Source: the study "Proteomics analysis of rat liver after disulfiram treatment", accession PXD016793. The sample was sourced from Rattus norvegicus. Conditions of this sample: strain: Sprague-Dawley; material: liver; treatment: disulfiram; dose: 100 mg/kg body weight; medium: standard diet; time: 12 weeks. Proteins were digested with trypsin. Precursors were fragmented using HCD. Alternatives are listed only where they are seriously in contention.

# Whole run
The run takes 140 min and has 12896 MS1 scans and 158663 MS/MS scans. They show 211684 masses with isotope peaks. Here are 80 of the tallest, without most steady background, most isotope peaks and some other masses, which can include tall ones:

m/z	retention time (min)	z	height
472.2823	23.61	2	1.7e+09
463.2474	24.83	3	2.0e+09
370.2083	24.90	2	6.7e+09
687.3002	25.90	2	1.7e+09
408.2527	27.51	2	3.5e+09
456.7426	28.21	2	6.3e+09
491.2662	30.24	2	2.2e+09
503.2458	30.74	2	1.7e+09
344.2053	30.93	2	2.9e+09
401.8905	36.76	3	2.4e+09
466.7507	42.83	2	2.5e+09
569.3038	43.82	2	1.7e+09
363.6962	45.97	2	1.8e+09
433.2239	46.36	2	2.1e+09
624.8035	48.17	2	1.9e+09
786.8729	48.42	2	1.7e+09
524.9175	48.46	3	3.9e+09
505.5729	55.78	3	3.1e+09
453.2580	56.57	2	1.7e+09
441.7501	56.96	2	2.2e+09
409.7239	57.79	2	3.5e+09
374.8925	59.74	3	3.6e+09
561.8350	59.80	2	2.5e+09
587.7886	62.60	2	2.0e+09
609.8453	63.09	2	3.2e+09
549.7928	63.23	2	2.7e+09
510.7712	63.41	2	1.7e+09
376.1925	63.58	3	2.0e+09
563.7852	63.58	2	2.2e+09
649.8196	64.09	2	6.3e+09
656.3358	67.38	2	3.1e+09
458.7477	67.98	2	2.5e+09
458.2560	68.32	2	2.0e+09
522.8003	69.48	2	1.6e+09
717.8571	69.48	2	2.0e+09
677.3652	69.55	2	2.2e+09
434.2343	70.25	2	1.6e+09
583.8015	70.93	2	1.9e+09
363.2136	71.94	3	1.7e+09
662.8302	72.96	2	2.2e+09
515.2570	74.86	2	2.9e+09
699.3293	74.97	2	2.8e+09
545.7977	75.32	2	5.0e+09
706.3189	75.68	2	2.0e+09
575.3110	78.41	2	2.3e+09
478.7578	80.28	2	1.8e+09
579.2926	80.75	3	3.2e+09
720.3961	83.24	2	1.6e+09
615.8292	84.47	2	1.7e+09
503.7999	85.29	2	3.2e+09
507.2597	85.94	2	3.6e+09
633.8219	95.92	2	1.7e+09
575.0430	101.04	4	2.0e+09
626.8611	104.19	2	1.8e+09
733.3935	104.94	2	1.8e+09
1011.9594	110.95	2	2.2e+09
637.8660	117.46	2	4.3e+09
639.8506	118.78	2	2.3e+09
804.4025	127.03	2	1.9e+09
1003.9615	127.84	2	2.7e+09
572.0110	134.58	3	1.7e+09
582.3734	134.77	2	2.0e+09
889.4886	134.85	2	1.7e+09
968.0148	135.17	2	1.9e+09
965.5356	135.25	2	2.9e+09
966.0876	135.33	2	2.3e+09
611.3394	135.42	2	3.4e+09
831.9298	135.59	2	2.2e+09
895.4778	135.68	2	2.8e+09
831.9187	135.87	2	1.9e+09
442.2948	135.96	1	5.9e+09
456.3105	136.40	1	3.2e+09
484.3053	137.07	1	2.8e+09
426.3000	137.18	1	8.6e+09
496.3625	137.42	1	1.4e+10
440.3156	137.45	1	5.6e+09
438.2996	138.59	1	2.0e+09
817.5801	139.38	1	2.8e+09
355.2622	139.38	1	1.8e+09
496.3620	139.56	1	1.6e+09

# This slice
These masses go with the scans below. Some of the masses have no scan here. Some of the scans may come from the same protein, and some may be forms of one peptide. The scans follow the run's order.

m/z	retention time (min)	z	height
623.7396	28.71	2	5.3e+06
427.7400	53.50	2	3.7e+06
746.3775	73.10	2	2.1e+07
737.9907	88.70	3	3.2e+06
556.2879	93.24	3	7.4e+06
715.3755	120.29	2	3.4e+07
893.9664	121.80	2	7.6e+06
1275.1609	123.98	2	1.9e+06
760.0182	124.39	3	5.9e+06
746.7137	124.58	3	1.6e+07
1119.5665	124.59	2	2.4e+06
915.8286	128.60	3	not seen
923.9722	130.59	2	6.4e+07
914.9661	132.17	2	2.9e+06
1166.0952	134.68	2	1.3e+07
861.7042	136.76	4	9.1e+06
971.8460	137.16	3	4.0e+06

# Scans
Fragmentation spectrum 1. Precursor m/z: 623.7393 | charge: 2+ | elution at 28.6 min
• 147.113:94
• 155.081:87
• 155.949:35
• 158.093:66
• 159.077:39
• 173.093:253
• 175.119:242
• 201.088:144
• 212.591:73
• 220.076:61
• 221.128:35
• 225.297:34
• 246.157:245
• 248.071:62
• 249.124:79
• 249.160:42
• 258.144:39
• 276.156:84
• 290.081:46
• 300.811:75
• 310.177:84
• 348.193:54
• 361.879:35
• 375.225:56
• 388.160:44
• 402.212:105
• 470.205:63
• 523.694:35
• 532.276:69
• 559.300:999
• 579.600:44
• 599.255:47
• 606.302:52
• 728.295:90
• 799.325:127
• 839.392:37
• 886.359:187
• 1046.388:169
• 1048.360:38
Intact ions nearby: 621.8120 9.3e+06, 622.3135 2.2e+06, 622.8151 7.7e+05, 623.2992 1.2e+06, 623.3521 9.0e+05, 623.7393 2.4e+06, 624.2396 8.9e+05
Match: AEC[Carbamidomethyl]SAEEC[Carbamidomethyl]YK (prob. 99%)
Source protein: NADP-dependent malic enzyme (Me1, P13697)
Peak identities:
147.113,y1
310.177,y2
470.205,y3
599.255,y4
728.295,y5
799.325,y6
886.359,y7
1046.388,y8
523.694,y8++
201.088,b2
173.093,a2

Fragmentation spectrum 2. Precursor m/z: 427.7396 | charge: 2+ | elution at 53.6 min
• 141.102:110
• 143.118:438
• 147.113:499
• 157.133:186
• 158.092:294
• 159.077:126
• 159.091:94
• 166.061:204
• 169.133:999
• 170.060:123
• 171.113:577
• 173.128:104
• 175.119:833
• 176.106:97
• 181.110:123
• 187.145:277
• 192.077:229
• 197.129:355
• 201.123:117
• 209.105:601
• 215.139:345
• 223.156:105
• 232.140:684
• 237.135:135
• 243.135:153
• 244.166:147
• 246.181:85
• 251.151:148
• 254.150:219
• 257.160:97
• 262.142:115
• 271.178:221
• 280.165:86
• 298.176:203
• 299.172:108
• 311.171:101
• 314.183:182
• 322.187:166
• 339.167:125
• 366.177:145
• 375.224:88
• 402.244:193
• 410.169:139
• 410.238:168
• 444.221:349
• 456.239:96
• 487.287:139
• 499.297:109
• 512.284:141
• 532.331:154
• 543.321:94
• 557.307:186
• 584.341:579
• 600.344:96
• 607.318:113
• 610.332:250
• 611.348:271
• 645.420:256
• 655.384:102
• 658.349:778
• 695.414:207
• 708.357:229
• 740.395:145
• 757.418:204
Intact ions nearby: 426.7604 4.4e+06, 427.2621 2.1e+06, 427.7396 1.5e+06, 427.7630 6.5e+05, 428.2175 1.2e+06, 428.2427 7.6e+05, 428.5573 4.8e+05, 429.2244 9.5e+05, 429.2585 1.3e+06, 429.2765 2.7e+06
Match: PVTLPDGR (prob. 99%)
Source protein: NADP-dependent malic enzyme (Me1, P13697)
Peak identities:
175.119,y1
232.140,y2
444.221,y4
557.307,y5
658.349,y6
757.418,y7
197.129,b2
298.176,b3
158.092,y1-NH3
740.395,y7-NH3
280.165,b3-H2O
169.133,a2

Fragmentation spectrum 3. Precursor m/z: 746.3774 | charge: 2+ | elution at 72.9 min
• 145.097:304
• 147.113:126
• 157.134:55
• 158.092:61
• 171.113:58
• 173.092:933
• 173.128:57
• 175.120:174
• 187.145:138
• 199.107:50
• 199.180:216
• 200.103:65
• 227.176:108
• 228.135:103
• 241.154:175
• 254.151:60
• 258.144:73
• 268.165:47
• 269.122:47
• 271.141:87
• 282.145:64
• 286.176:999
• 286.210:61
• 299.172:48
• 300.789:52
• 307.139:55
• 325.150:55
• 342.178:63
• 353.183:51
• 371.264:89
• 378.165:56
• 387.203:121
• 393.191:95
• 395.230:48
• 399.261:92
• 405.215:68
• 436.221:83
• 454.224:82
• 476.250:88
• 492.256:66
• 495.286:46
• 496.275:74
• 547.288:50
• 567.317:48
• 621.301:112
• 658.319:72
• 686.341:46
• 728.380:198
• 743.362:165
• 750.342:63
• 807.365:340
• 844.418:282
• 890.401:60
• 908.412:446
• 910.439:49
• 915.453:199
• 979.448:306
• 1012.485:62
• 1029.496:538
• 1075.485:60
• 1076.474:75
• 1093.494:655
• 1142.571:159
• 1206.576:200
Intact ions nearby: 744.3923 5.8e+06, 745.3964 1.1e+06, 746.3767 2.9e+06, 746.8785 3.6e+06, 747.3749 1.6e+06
Match: TALINATGEEVAM[Oxidation]R (prob. 99%)
Source protein: Prelamin-A/C (Lmna, P48679)
Peak identities:
175.120,y1
393.191,y3
492.256,y4
621.301,y5
750.342,y6
807.365,y7
908.412,y8
979.448,y9
1093.494,y10
1206.576,y11
173.092,b2
286.176,b3
399.261,b4
158.092,y1-NH3
686.341,y6-CH4SO
743.362,y7-CH4SO
844.418,y8-CH4SO
890.401,y8-H2O
915.453,y9-CH4SO
1029.496,y10-CH4SO
1075.485,y10-H2O
1076.474,y10-NH3
1142.571,y11-CH4SO
268.165,b3-H2O
495.286,b5-H2O
496.275,b5-NH3
567.317,b6-NH3
145.097,a2
371.264,a4
171.113,VA internal
199.180,LI-CO internal
227.176,LI internal
228.135,IN internal
299.172,INA internal

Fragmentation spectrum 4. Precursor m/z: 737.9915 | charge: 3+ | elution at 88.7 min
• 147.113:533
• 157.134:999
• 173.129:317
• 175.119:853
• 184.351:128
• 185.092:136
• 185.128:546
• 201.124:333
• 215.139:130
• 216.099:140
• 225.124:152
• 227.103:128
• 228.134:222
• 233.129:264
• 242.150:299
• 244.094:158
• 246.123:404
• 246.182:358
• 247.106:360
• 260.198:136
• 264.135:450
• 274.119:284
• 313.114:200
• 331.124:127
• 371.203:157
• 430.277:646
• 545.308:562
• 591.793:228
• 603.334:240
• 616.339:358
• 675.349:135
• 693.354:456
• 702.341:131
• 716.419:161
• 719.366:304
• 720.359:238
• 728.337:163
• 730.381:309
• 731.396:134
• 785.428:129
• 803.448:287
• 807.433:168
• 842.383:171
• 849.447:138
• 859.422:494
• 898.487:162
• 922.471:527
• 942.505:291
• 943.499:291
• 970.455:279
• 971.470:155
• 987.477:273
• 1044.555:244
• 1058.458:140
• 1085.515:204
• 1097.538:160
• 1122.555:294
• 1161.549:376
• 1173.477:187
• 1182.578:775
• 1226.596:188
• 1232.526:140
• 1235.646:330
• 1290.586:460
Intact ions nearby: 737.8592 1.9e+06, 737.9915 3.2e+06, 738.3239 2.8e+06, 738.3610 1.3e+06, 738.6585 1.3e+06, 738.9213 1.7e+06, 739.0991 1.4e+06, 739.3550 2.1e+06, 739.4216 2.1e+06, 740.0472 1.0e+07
Match: no reliable match

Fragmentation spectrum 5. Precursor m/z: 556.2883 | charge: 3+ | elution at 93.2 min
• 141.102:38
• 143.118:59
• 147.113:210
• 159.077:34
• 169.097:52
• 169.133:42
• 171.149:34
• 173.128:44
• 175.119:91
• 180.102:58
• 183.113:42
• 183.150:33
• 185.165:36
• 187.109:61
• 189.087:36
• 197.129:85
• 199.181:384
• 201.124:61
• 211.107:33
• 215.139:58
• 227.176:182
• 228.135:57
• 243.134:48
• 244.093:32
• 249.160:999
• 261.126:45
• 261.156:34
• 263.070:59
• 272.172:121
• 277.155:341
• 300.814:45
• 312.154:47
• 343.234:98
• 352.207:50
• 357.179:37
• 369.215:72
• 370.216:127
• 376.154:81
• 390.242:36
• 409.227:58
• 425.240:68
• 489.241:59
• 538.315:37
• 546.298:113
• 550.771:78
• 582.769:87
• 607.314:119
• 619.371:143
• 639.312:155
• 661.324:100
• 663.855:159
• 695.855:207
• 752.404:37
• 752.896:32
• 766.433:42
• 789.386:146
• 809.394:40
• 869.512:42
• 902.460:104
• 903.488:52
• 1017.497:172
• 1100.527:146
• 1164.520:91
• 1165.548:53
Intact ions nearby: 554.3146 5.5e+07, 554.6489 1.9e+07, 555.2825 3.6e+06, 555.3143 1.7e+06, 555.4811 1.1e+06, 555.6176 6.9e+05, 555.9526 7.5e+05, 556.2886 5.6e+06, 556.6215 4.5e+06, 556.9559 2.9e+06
Match: YLLLM[Oxidation]DLQDRNEK (prob. 99%)
Source protein: NADP-dependent malic enzyme (Me1, P13697)
Peak identities:
147.113,y1
546.298,y4
661.324,y5
789.386,y6
1017.497,y8
582.769,y9++
639.312,y10++
695.855,y11++
752.404,y12++
277.155,b2
390.242,b3
1100.527,y9-CH4SO
550.771,y9-CH4SO++
607.314,y10-CH4SO++
663.855,y11-CH4SO++
249.160,a2
199.181,LL-CO internal
227.176,LL internal
244.093,QD internal
261.126,LM[Oxidation] internal
263.070,M[Oxidation]D internal
357.179,DLQ internal
376.154,LM[Oxidation]D internal
489.241,LLM[Oxidation]D internal

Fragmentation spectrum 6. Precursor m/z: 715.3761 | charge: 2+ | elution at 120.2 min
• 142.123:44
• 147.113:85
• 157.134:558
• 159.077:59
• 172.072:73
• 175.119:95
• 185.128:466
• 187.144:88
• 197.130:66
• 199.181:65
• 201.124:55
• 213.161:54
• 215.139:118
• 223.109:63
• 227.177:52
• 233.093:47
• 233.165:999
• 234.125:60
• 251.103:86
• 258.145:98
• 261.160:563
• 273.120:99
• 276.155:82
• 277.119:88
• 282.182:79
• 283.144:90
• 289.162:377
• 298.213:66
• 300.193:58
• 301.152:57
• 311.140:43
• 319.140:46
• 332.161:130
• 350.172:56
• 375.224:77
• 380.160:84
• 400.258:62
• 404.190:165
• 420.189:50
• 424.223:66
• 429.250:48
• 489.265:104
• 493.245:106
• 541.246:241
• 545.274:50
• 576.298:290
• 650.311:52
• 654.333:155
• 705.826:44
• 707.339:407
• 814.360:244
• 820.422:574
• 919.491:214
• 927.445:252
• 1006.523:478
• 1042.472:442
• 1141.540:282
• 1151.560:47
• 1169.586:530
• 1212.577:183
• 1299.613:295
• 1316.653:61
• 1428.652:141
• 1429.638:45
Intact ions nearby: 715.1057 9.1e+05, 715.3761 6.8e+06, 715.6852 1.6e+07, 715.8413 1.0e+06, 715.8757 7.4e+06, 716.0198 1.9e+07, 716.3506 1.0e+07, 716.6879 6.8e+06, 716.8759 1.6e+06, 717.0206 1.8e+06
Match: LFYSVLMSNVEK (prob. 99%)
Source protein: NADP-dependent malic enzyme (Me1, P13697)
Peak identities:
147.113,y1
276.155,y2
375.224,y3
489.265,y4
576.298,y5
707.339,y6
820.422,y7
919.491,y8
1006.523,y9
1169.586,y10
1316.653,y11
261.160,b2
424.223,b3
258.145,y2-H2O
650.311,y11-NH3++
493.245,b4-H2O
233.165,a2
213.161,VL internal
223.109,YS-CO internal
233.093,YS-H2O internal
251.103,YS internal
282.182,SVL-H2O internal
283.144,FY-CO internal
300.193,SVL internal
301.152,SNV internal
311.140,FY internal
332.161,LMS internal
350.172,YSV internal
Probable co-eluting peptide: ALLTGNFESAVDLC[Carbamidomethyl]LHDNR (3+), giving y1 175.119, b2 185.128, y2 289.162, b3 298.213, y3 404.190, y4 541.246, y5 654.333, y6 814.360, y7 927.445, y8 1042.472, y9 1141.540, y10 1212.577, y11 1299.613, y12 1428.652

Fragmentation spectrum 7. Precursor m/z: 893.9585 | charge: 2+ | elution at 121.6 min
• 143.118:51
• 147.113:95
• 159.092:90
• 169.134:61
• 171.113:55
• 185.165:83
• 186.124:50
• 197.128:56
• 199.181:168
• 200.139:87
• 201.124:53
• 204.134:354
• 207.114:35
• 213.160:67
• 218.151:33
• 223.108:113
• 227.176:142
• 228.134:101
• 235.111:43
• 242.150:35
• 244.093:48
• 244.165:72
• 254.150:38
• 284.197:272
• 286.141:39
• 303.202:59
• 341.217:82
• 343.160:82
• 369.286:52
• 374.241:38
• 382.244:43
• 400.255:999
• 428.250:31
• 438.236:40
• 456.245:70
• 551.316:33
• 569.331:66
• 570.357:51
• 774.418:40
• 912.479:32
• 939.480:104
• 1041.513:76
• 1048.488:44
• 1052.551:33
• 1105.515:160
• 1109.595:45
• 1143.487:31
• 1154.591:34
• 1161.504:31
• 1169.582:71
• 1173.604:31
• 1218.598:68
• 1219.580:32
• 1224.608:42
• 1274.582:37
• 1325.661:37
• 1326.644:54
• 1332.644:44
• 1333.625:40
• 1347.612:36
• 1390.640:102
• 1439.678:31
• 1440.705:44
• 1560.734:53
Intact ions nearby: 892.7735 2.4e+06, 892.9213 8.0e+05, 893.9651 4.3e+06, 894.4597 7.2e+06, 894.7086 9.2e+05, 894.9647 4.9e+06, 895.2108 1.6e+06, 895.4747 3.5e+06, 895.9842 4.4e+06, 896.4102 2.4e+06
Match: ILGLGDLGC[Carbamidomethyl]NGM[Oxidation]GIPVGK (prob. 90%)
Source protein: NADP-dependent malic enzyme (Me1, P13697)
Peak identities:
147.113,y1
204.134,y2
303.202,y3
400.255,y4
570.357,y6
774.418,y8
1048.488,y10
1105.515,y11
1218.598,y12
1333.625,y13
1390.640,y14
1560.734,y16
227.176,b2
284.197,b3
569.331,b6
1274.582,b13
186.124,y2-H2O
382.244,y4-H2O
1041.513,y11-CH4SO
1154.591,y12-CH4SO
1326.644,y14-CH4SO
551.316,b6-H2O
199.181,a2
143.118,LG-CO internal
169.134,PV-CO internal
171.113,LG internal
197.128,PV internal
228.134,GLG internal
254.150,PVG internal
286.141,LGD internal
341.217,LGLG internal
343.160,GLGD internal

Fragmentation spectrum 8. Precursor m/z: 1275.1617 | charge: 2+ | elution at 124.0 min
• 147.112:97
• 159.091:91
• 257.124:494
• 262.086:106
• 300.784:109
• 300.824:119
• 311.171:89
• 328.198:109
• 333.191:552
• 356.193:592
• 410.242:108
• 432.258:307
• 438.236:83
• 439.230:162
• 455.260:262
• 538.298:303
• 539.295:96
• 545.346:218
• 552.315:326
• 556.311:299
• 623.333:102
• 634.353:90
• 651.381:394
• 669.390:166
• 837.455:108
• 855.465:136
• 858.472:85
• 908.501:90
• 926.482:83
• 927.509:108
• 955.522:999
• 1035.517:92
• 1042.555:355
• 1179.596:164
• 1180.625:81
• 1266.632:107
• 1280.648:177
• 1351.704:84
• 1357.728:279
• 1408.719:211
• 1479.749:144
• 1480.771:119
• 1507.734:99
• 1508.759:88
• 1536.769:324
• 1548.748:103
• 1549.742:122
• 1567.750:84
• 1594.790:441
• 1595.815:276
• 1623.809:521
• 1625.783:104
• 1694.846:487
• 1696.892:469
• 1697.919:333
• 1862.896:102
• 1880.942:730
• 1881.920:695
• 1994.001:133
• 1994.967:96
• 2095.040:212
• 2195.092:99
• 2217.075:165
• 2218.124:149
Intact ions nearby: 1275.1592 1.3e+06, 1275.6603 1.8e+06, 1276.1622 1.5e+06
Match: AGQVVTIWASGAGATHSPPTDLVWK (prob. 99%)
Source protein: Prelamin-A/C (Lmna, P48679)
Peak identities:
147.112,y1
333.191,y2
432.258,y3
545.346,y4
858.472,y7
955.522,y8
1042.555,y9
1179.596,y10
1280.648,y11
1351.704,y12
1408.719,y13
1479.749,y14
1536.769,y15
1623.809,y16
1694.846,y17
1880.942,y18
1994.001,y19
2095.040,y20
257.124,b3
356.193,b4
455.260,b5
556.311,b6
669.390,b7
855.465,b8
1594.790,b17
1862.896,y18-H2O
438.236,b5-NH3
538.298,b6-H2O
651.381,b7-H2O
837.455,b8-H2O
908.501,b9-H2O
1180.625,b13-H2O
328.198,a4
1266.632,prec-NH3++
159.091,immonium W

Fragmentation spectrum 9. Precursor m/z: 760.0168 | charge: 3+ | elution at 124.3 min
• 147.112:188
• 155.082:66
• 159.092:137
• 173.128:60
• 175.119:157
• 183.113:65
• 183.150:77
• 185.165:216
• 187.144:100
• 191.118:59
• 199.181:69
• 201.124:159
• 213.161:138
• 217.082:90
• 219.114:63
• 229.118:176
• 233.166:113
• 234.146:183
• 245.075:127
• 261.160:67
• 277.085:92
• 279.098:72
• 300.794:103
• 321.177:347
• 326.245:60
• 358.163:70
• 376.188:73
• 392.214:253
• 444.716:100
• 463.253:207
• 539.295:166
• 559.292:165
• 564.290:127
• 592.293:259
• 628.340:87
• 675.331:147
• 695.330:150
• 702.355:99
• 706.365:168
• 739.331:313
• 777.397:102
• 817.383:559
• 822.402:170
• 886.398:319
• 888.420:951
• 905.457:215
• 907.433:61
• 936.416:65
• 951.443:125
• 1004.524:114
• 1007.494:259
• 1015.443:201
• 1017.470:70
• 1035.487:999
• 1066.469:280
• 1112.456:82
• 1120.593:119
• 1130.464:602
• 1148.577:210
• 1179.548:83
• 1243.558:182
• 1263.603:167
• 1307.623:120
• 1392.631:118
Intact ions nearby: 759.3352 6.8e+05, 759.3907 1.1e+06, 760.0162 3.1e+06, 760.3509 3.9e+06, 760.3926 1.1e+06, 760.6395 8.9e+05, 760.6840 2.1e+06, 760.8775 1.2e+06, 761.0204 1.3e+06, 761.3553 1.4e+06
Match: VRGPEYDAFLDEFM[Oxidation]EAASSK (prob. 99%)
Source protein: NADP-dependent malic enzyme (Me1, P13697)
Peak identities:
147.112,y1
234.146,y2
321.177,y3
392.214,y4
463.253,y5
592.293,y6
739.331,y7
886.398,y8
1015.443,y9
1130.464,y10
1243.558,y11
539.295,b5
702.355,b6
817.383,b7
888.420,b8
444.716,b8++
1035.487,b9
1148.577,b10
1263.603,b11
1392.631,b12
1066.469,b19++
675.331,y7-CH4SO
822.402,y8-CH4SO
951.443,y9-CH4SO
1112.456,y10-H2O
1179.548,y11-CH4SO
1017.470,b9-H2O
1007.494,a9
155.082,GP internal
191.118,AF-CO internal
201.124,LD-CO internal
217.082,DE-CO internal
219.114,AF internal
229.118,LD internal
233.166,FL-CO internal
245.075,DE internal
261.160,FL internal
277.085,M[Oxidation]E internal
279.098,YD internal
358.163,LDE internal
376.188,FLD internal

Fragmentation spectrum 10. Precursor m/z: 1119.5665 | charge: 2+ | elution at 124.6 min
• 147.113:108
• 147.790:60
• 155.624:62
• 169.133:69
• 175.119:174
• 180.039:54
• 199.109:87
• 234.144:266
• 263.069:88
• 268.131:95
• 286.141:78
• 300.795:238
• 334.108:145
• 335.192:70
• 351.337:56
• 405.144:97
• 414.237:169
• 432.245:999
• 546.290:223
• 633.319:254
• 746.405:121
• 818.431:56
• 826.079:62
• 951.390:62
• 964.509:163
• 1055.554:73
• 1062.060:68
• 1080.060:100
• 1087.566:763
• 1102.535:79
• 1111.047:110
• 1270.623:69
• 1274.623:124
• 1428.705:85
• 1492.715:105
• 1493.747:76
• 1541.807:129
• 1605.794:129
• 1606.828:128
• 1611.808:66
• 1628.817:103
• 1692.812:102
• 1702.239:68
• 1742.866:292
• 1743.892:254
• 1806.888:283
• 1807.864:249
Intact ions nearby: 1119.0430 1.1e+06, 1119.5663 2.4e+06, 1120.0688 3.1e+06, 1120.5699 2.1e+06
Match: DM[Oxidation]AAFNERPIIFALSNPTSK (prob. 99%)
Source protein: NADP-dependent malic enzyme (Me1, P13697)
Peak identities:
147.113,y1
234.144,y2
335.192,y3
432.245,y4
546.290,y5
633.319,y6
746.405,y7
964.509,y9
1062.060,y19++
263.069,b2
334.108,b3
405.144,b4
951.390,b8
1274.623,b11
1492.715,b13
1605.794,b14
1692.812,b15
1806.888,b16
414.237,y4-H2O
1541.807,b14-CH4SO
1087.566,prec-CH4SO++
1111.047,prec-NH3++
199.109,PT internal
268.131,PTS-H2O internal
286.141,PTS internal

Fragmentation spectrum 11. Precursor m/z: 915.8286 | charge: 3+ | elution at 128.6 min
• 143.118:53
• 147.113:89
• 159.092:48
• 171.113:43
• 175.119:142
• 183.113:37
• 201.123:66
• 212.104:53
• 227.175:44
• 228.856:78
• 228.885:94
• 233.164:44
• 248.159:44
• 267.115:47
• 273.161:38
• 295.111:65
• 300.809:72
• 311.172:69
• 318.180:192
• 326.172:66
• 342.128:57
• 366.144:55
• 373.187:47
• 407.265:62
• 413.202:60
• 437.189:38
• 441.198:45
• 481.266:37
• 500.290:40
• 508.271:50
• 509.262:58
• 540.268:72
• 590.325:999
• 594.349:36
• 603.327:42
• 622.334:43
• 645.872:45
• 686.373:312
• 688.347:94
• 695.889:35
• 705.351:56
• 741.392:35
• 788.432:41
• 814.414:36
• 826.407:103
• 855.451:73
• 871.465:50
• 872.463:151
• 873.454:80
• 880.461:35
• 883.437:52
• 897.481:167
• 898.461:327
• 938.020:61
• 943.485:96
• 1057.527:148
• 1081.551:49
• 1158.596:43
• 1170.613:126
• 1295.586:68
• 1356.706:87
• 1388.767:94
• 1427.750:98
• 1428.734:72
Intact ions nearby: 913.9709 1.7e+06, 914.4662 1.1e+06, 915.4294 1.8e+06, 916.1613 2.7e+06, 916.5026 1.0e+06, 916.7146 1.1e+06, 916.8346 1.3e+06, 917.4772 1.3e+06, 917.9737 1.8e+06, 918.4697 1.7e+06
Match: GLFISIHDKGHIASVLNAWPEDVVK (prob. 90%)
Source protein: NADP-dependent malic enzyme (Me1, P13697)
Peak identities:
147.113,y1
686.373,y6
872.463,y7
943.485,y8
1057.527,y9
1170.613,y10
1356.706,y12
1427.750,y13
171.113,b2
318.180,b3
603.327,b11++
788.432,b15++
500.290,b5-H2O
143.118,a2
342.128,PED internal
441.198,PEDV internal
540.268,PEDVV internal
159.092,immonium W

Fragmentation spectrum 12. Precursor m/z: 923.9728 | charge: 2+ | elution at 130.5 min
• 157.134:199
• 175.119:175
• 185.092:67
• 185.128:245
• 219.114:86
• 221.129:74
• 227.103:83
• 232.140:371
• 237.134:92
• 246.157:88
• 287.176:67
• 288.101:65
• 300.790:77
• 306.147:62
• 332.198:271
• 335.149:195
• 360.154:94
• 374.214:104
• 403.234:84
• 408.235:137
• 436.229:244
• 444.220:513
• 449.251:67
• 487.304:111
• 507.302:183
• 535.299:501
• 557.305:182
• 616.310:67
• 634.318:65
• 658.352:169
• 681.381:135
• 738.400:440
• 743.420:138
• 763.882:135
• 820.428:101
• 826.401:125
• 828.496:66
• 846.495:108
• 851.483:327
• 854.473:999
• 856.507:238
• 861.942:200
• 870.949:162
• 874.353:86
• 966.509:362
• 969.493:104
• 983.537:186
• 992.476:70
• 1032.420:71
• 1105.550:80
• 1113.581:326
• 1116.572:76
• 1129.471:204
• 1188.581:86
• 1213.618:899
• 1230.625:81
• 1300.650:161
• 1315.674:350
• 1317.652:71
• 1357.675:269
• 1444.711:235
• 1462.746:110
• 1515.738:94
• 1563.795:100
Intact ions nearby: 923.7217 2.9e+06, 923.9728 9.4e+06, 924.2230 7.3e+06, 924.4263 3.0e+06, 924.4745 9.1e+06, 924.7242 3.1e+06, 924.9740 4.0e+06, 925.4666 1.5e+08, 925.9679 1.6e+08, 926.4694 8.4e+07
Compared with scan 2, this peptide measures about 992.47 Da heavier. The peaks in common include that scan's y1, y2, y4, y5 and y6.
Match: AIFASGSPFDPVTLPDGR (prob. 99%)
Source protein: NADP-dependent malic enzyme (Me1, P13697)
Peak identities:
175.119,y1
232.140,y2
444.220,y4
557.305,y5
658.352,y6
854.473,y8
969.493,y9
1116.572,y10
1213.618,y11
1300.650,y12
1357.675,y13
1444.711,y14
1515.738,y15
185.128,b2
332.198,b3
403.234,b4
634.318,b7
616.310,b7-H2O
157.134,a2
185.092,SP internal
219.114,FA internal
306.147,FAS internal
360.154,PFD internal
Probable co-eluting peptide: LGQHVPTLHPTSEELTIAGM[Oxidation]TFTTFDLGGHLQAR (4+), giving y2 246.157, y3 374.214, b4 436.229, b5 535.299, y6 681.381, y7 738.400, y8 851.483, y9 966.509, b9 983.537, y10 1113.581, y12 1315.674, y13 1462.746, y14 1563.795

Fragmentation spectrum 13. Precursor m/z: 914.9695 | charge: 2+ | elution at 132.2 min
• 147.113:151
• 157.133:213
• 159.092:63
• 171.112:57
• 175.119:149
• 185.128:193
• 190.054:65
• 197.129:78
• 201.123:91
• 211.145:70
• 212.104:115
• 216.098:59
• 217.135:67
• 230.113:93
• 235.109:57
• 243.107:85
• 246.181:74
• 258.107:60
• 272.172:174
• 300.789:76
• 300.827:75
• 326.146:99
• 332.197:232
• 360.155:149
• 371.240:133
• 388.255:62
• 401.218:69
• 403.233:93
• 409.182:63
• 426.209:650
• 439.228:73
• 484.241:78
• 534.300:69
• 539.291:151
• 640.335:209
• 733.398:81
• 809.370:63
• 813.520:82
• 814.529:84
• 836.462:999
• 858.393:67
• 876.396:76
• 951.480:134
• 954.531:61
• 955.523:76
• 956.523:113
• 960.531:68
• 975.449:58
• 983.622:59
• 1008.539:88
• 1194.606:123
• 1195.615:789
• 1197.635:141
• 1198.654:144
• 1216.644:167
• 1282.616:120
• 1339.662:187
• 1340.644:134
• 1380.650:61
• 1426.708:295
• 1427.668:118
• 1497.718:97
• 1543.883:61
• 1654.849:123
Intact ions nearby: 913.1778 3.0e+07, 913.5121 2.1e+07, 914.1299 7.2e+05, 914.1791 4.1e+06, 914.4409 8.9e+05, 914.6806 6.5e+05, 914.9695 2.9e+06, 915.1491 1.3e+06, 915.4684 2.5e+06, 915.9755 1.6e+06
Relative to scan 12, this peptide measures about 18.01 Da lighter. The peaks in common include that scan's b2, b3, b4 and y1. Shifted by that mass: scan 12's y4 to 426.209, y5 to 539.291, y6 to 640.335, y8 to 836.462, y9 to 951.480.
Match: AIFASGSPFDPVTLPD[Dehydrated]GR (prob. 85%)
Source protein: NADP-dependent malic enzyme (Me1, P13697)
Peak identities:
175.119,y1
426.209,y4
539.291,y5
640.335,y6
836.462,y8
951.480,y9
1195.615,y11
1339.662,y13
1426.708,y14
1497.718,y15
185.128,b2
332.197,b3
403.233,b4
409.182,y4-NH3
975.449,b10-H2O
157.133,a2
197.129,PV internal
201.123,VT internal
211.145,LP internal
216.098,ASG internal
360.155,PFD internal

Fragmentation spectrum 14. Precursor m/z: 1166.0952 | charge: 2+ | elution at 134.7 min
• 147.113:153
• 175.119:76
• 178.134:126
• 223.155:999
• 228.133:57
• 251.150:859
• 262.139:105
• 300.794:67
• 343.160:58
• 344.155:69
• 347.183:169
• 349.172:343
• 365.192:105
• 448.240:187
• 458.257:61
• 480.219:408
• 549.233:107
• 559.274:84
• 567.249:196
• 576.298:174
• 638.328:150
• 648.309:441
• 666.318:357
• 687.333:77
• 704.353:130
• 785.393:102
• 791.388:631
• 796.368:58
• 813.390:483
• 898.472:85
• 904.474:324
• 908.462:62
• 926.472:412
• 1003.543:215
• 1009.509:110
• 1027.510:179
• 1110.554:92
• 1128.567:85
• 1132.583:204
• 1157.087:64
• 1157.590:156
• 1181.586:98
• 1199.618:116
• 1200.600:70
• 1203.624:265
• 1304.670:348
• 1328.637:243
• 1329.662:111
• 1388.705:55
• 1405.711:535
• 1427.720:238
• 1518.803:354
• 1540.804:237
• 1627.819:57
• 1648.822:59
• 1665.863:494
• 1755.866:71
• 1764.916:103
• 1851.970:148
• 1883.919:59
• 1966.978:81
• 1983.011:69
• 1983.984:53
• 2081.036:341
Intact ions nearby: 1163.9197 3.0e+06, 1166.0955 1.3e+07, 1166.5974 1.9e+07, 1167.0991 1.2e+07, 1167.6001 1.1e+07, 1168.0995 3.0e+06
Match: HINDSVFLTTAEVISQQVSDK (prob. 99%)
Source protein: NADP-dependent malic enzyme (Me1, P13697)
Peak identities:
147.113,y1
262.139,y2
349.172,y3
448.240,y4
576.298,y5
704.353,y6
791.388,y7
904.474,y8
1003.543,y9
1132.583,y10
1203.624,y11
1304.670,y12
1405.711,y13
1518.803,y14
1665.863,y15
1764.916,y16
1851.970,y17
1966.978,y18
2081.036,y19
251.150,b2
365.192,b3
480.219,b4
567.249,b5
666.318,b6
813.390,b7
926.472,b8
1027.510,b9
1128.567,b10
1199.618,b11
1328.637,b12
1427.720,b13
1540.804,b14
1627.819,b15
1755.866,b16
1983.011,b18
559.274,y5-NH3
687.333,y6-NH3
1388.705,y13-NH3
1648.822,y15-NH3
347.183,b3-H2O
549.233,b5-H2O
648.309,b6-H2O
796.368,b7-NH3
908.462,b8-H2O
1009.509,b9-H2O
1110.554,b10-H2O
1181.586,b11-H2O
223.155,a2
638.328,a6
785.393,a7
898.472,a8
1157.087,prec-H2O++
1157.590,prec-NH3++
228.133,IN internal
343.160,IND internal
344.155,SQQ internal

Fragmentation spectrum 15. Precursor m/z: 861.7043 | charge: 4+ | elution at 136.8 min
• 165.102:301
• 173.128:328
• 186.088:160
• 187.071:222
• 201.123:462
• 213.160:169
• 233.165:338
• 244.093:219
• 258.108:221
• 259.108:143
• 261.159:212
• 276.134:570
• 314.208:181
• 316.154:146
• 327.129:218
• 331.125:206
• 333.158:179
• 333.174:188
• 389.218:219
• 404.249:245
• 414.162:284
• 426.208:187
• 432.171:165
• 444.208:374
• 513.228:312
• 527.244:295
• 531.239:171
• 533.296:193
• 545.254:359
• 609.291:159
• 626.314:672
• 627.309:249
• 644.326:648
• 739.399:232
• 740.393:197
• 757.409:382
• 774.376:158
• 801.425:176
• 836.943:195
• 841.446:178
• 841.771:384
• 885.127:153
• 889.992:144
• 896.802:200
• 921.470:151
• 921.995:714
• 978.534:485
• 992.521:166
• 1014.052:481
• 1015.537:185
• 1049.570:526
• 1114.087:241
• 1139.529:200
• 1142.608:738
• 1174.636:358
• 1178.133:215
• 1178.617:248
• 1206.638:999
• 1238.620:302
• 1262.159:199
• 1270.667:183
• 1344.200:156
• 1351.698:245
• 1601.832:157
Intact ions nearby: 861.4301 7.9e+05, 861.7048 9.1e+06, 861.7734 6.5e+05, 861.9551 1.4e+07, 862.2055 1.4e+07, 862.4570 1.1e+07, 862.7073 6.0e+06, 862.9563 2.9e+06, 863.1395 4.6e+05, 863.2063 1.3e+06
Match: LSDQTVLFQGAGEAALGIAHLIVM[Oxidation]AMEKEGLSK (prob. 95%)
Source protein: NADP-dependent malic enzyme (Me1, P13697)
Peak identities:
404.249,y4
533.296,y5
921.470,y8
992.521,y9
1139.529,y10
1238.620,y11
1351.698,y12
801.425,y14++
836.943,y15++
921.995,y17++
978.534,y18++
1014.052,y19++
1049.570,y20++
1114.087,y21++
1142.608,y22++
1178.133,y23++
1206.638,y24++
1270.667,y25++
1344.200,y26++
201.123,b2
316.154,b3
444.208,b4
545.254,b5
644.326,b6
757.409,b7
1601.832,b16
1262.159,b25++
889.992,y17-CH4SO++
1174.636,y24-CH4SO++
527.244,b5-H2O
626.314,b6-H2O
627.309,b6-NH3
739.399,b7-H2O
740.393,b7-NH3
173.128,a2
186.088,QG internal
187.071,GE internal
213.160,VL internal
233.165,LF-CO internal
244.093,DQ internal
258.108,AGE internal
261.159,LF internal
276.134,FQ internal
314.208,TVL internal
331.125,SDQ internal
333.158,FQG internal
389.218,LFQ internal
432.171,SDQT internal

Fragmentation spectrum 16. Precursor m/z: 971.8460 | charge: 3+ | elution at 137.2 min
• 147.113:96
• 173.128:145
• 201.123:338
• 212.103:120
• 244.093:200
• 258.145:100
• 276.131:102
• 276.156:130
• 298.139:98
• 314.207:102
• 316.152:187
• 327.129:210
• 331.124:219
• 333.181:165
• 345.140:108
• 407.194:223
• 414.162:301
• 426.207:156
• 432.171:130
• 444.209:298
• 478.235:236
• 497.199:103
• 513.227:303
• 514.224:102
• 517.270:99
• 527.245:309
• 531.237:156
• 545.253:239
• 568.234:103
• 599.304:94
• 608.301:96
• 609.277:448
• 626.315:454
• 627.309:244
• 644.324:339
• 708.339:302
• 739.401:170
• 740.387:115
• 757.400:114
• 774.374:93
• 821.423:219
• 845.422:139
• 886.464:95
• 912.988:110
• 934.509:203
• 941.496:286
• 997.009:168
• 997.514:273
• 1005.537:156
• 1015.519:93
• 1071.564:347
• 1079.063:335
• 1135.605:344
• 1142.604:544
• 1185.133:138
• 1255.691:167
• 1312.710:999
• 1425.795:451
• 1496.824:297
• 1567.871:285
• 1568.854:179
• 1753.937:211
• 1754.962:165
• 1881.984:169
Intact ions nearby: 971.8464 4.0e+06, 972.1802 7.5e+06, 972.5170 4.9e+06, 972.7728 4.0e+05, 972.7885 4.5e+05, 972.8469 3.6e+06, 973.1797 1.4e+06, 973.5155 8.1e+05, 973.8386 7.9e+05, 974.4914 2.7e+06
Relative to scan 15, this peptide measures about 530.27 Da lighter. Shared peaks include scan 15's b2, b3, b4, b5, b6 and b7. Shifted by that mass, divided by the ion's charge: scan 15's y11 to 708.339 (y6 here), y12 to 821.423 (y7 here), y23++ to 912.988 (y18++ here), y24++ to 941.496 (y19++ here), y25++ to 1005.537 (y20++ here).
Match: LSDQTVLFQGAGEAALGIAHLIVMAMEK (prob. 99%)
Source protein: NADP-dependent malic enzyme (Me1, P13697)
Peak identities:
147.113,y1
276.156,y2
407.194,y3
478.235,y4
609.277,y5
708.339,y6
821.423,y7
934.509,y8
1071.564,y9
1142.604,y10
1255.691,y11
1312.710,y12
1425.795,y13
1496.824,y14
1567.871,y15
1753.937,y17
912.988,y18++
1881.984,y19
941.496,y19++
1005.537,y20++
1079.063,y21++
1135.605,y22++
1185.133,y23++
201.123,b2
316.152,b3
444.209,b4
545.253,b5
644.324,b6
757.400,b7
258.145,y2-H2O
997.009,y20-NH3++
298.139,b3-H2O
527.245,b5-H2O
626.315,b6-H2O
627.309,b6-NH3
739.401,b7-H2O
740.387,b7-NH3
886.464,b8-H2O
1015.519,b9-NH3
173.128,a2
244.093,DQ internal
314.207,TVL internal
327.129,DQT-H2O internal
331.124,SDQ internal
345.140,DQT internal
432.171,SDQT internal
997.514,y20-NH3++ iso1

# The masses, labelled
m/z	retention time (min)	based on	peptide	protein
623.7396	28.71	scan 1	AEC[Carbamidomethyl]SAEEC[Carbamidomethyl]YK	Me1
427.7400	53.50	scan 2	PVTLPDGR	Me1
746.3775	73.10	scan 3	TALINATGEEVAM[Oxidation]R	Lmna
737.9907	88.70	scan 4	unknown	-
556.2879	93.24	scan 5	YLLLM[Oxidation]DLQDRNEK	Me1
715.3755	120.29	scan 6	LFYSVLMSNVEK	Me1
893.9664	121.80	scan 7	ILGLGDLGC[Carbamidomethyl]NGM[Oxidation]GIPVGK	Me1
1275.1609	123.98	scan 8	AGQVVTIWASGAGATHSPPTDLVWK	Lmna
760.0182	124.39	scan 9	VRGPEYDAFLDEFM[Oxidation]EAASSK	Me1
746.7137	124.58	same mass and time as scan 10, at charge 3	DM[Oxidation]AAFNERPIIFALSNPTSK	Me1
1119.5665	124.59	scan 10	DM[Oxidation]AAFNERPIIFALSNPTSK	Me1
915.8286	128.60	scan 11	GLFISIHDKGHIASVLNAWPEDVVK	Me1
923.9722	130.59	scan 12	AIFASGSPFDPVTLPDGR	Me1
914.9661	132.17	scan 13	AIFASGSPFDPVTLPD[Dehydrated]GR	Me1
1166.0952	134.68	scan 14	HINDSVFLTTAEVISQQVSDK	Me1
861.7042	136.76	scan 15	LSDQTVLFQGAGEAALGIAHLIVM[Oxidation]AMEKEGLSK	Me1
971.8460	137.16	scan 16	LSDQTVLFQGAGEAALGIAHLIVMAMEK	Me1

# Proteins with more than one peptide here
- Scans 1, 2, 5, 6, 7, 9, 10, 11, 12, 13, 14, 15 and 16: 12 peptides of NADP-dependent malic enzyme (Me1, P13697). These scans cover residues 72-96, 122-146, 156-173, 216-235, 292-324, 393-422, 428-445 and 472-492 of its 572 residues.
- Scans 3 and 8: 2 peptides of Prelamin-A/C (Lmna, P48679). These scans cover residues 491-515 and 528-541 of its 665 residues.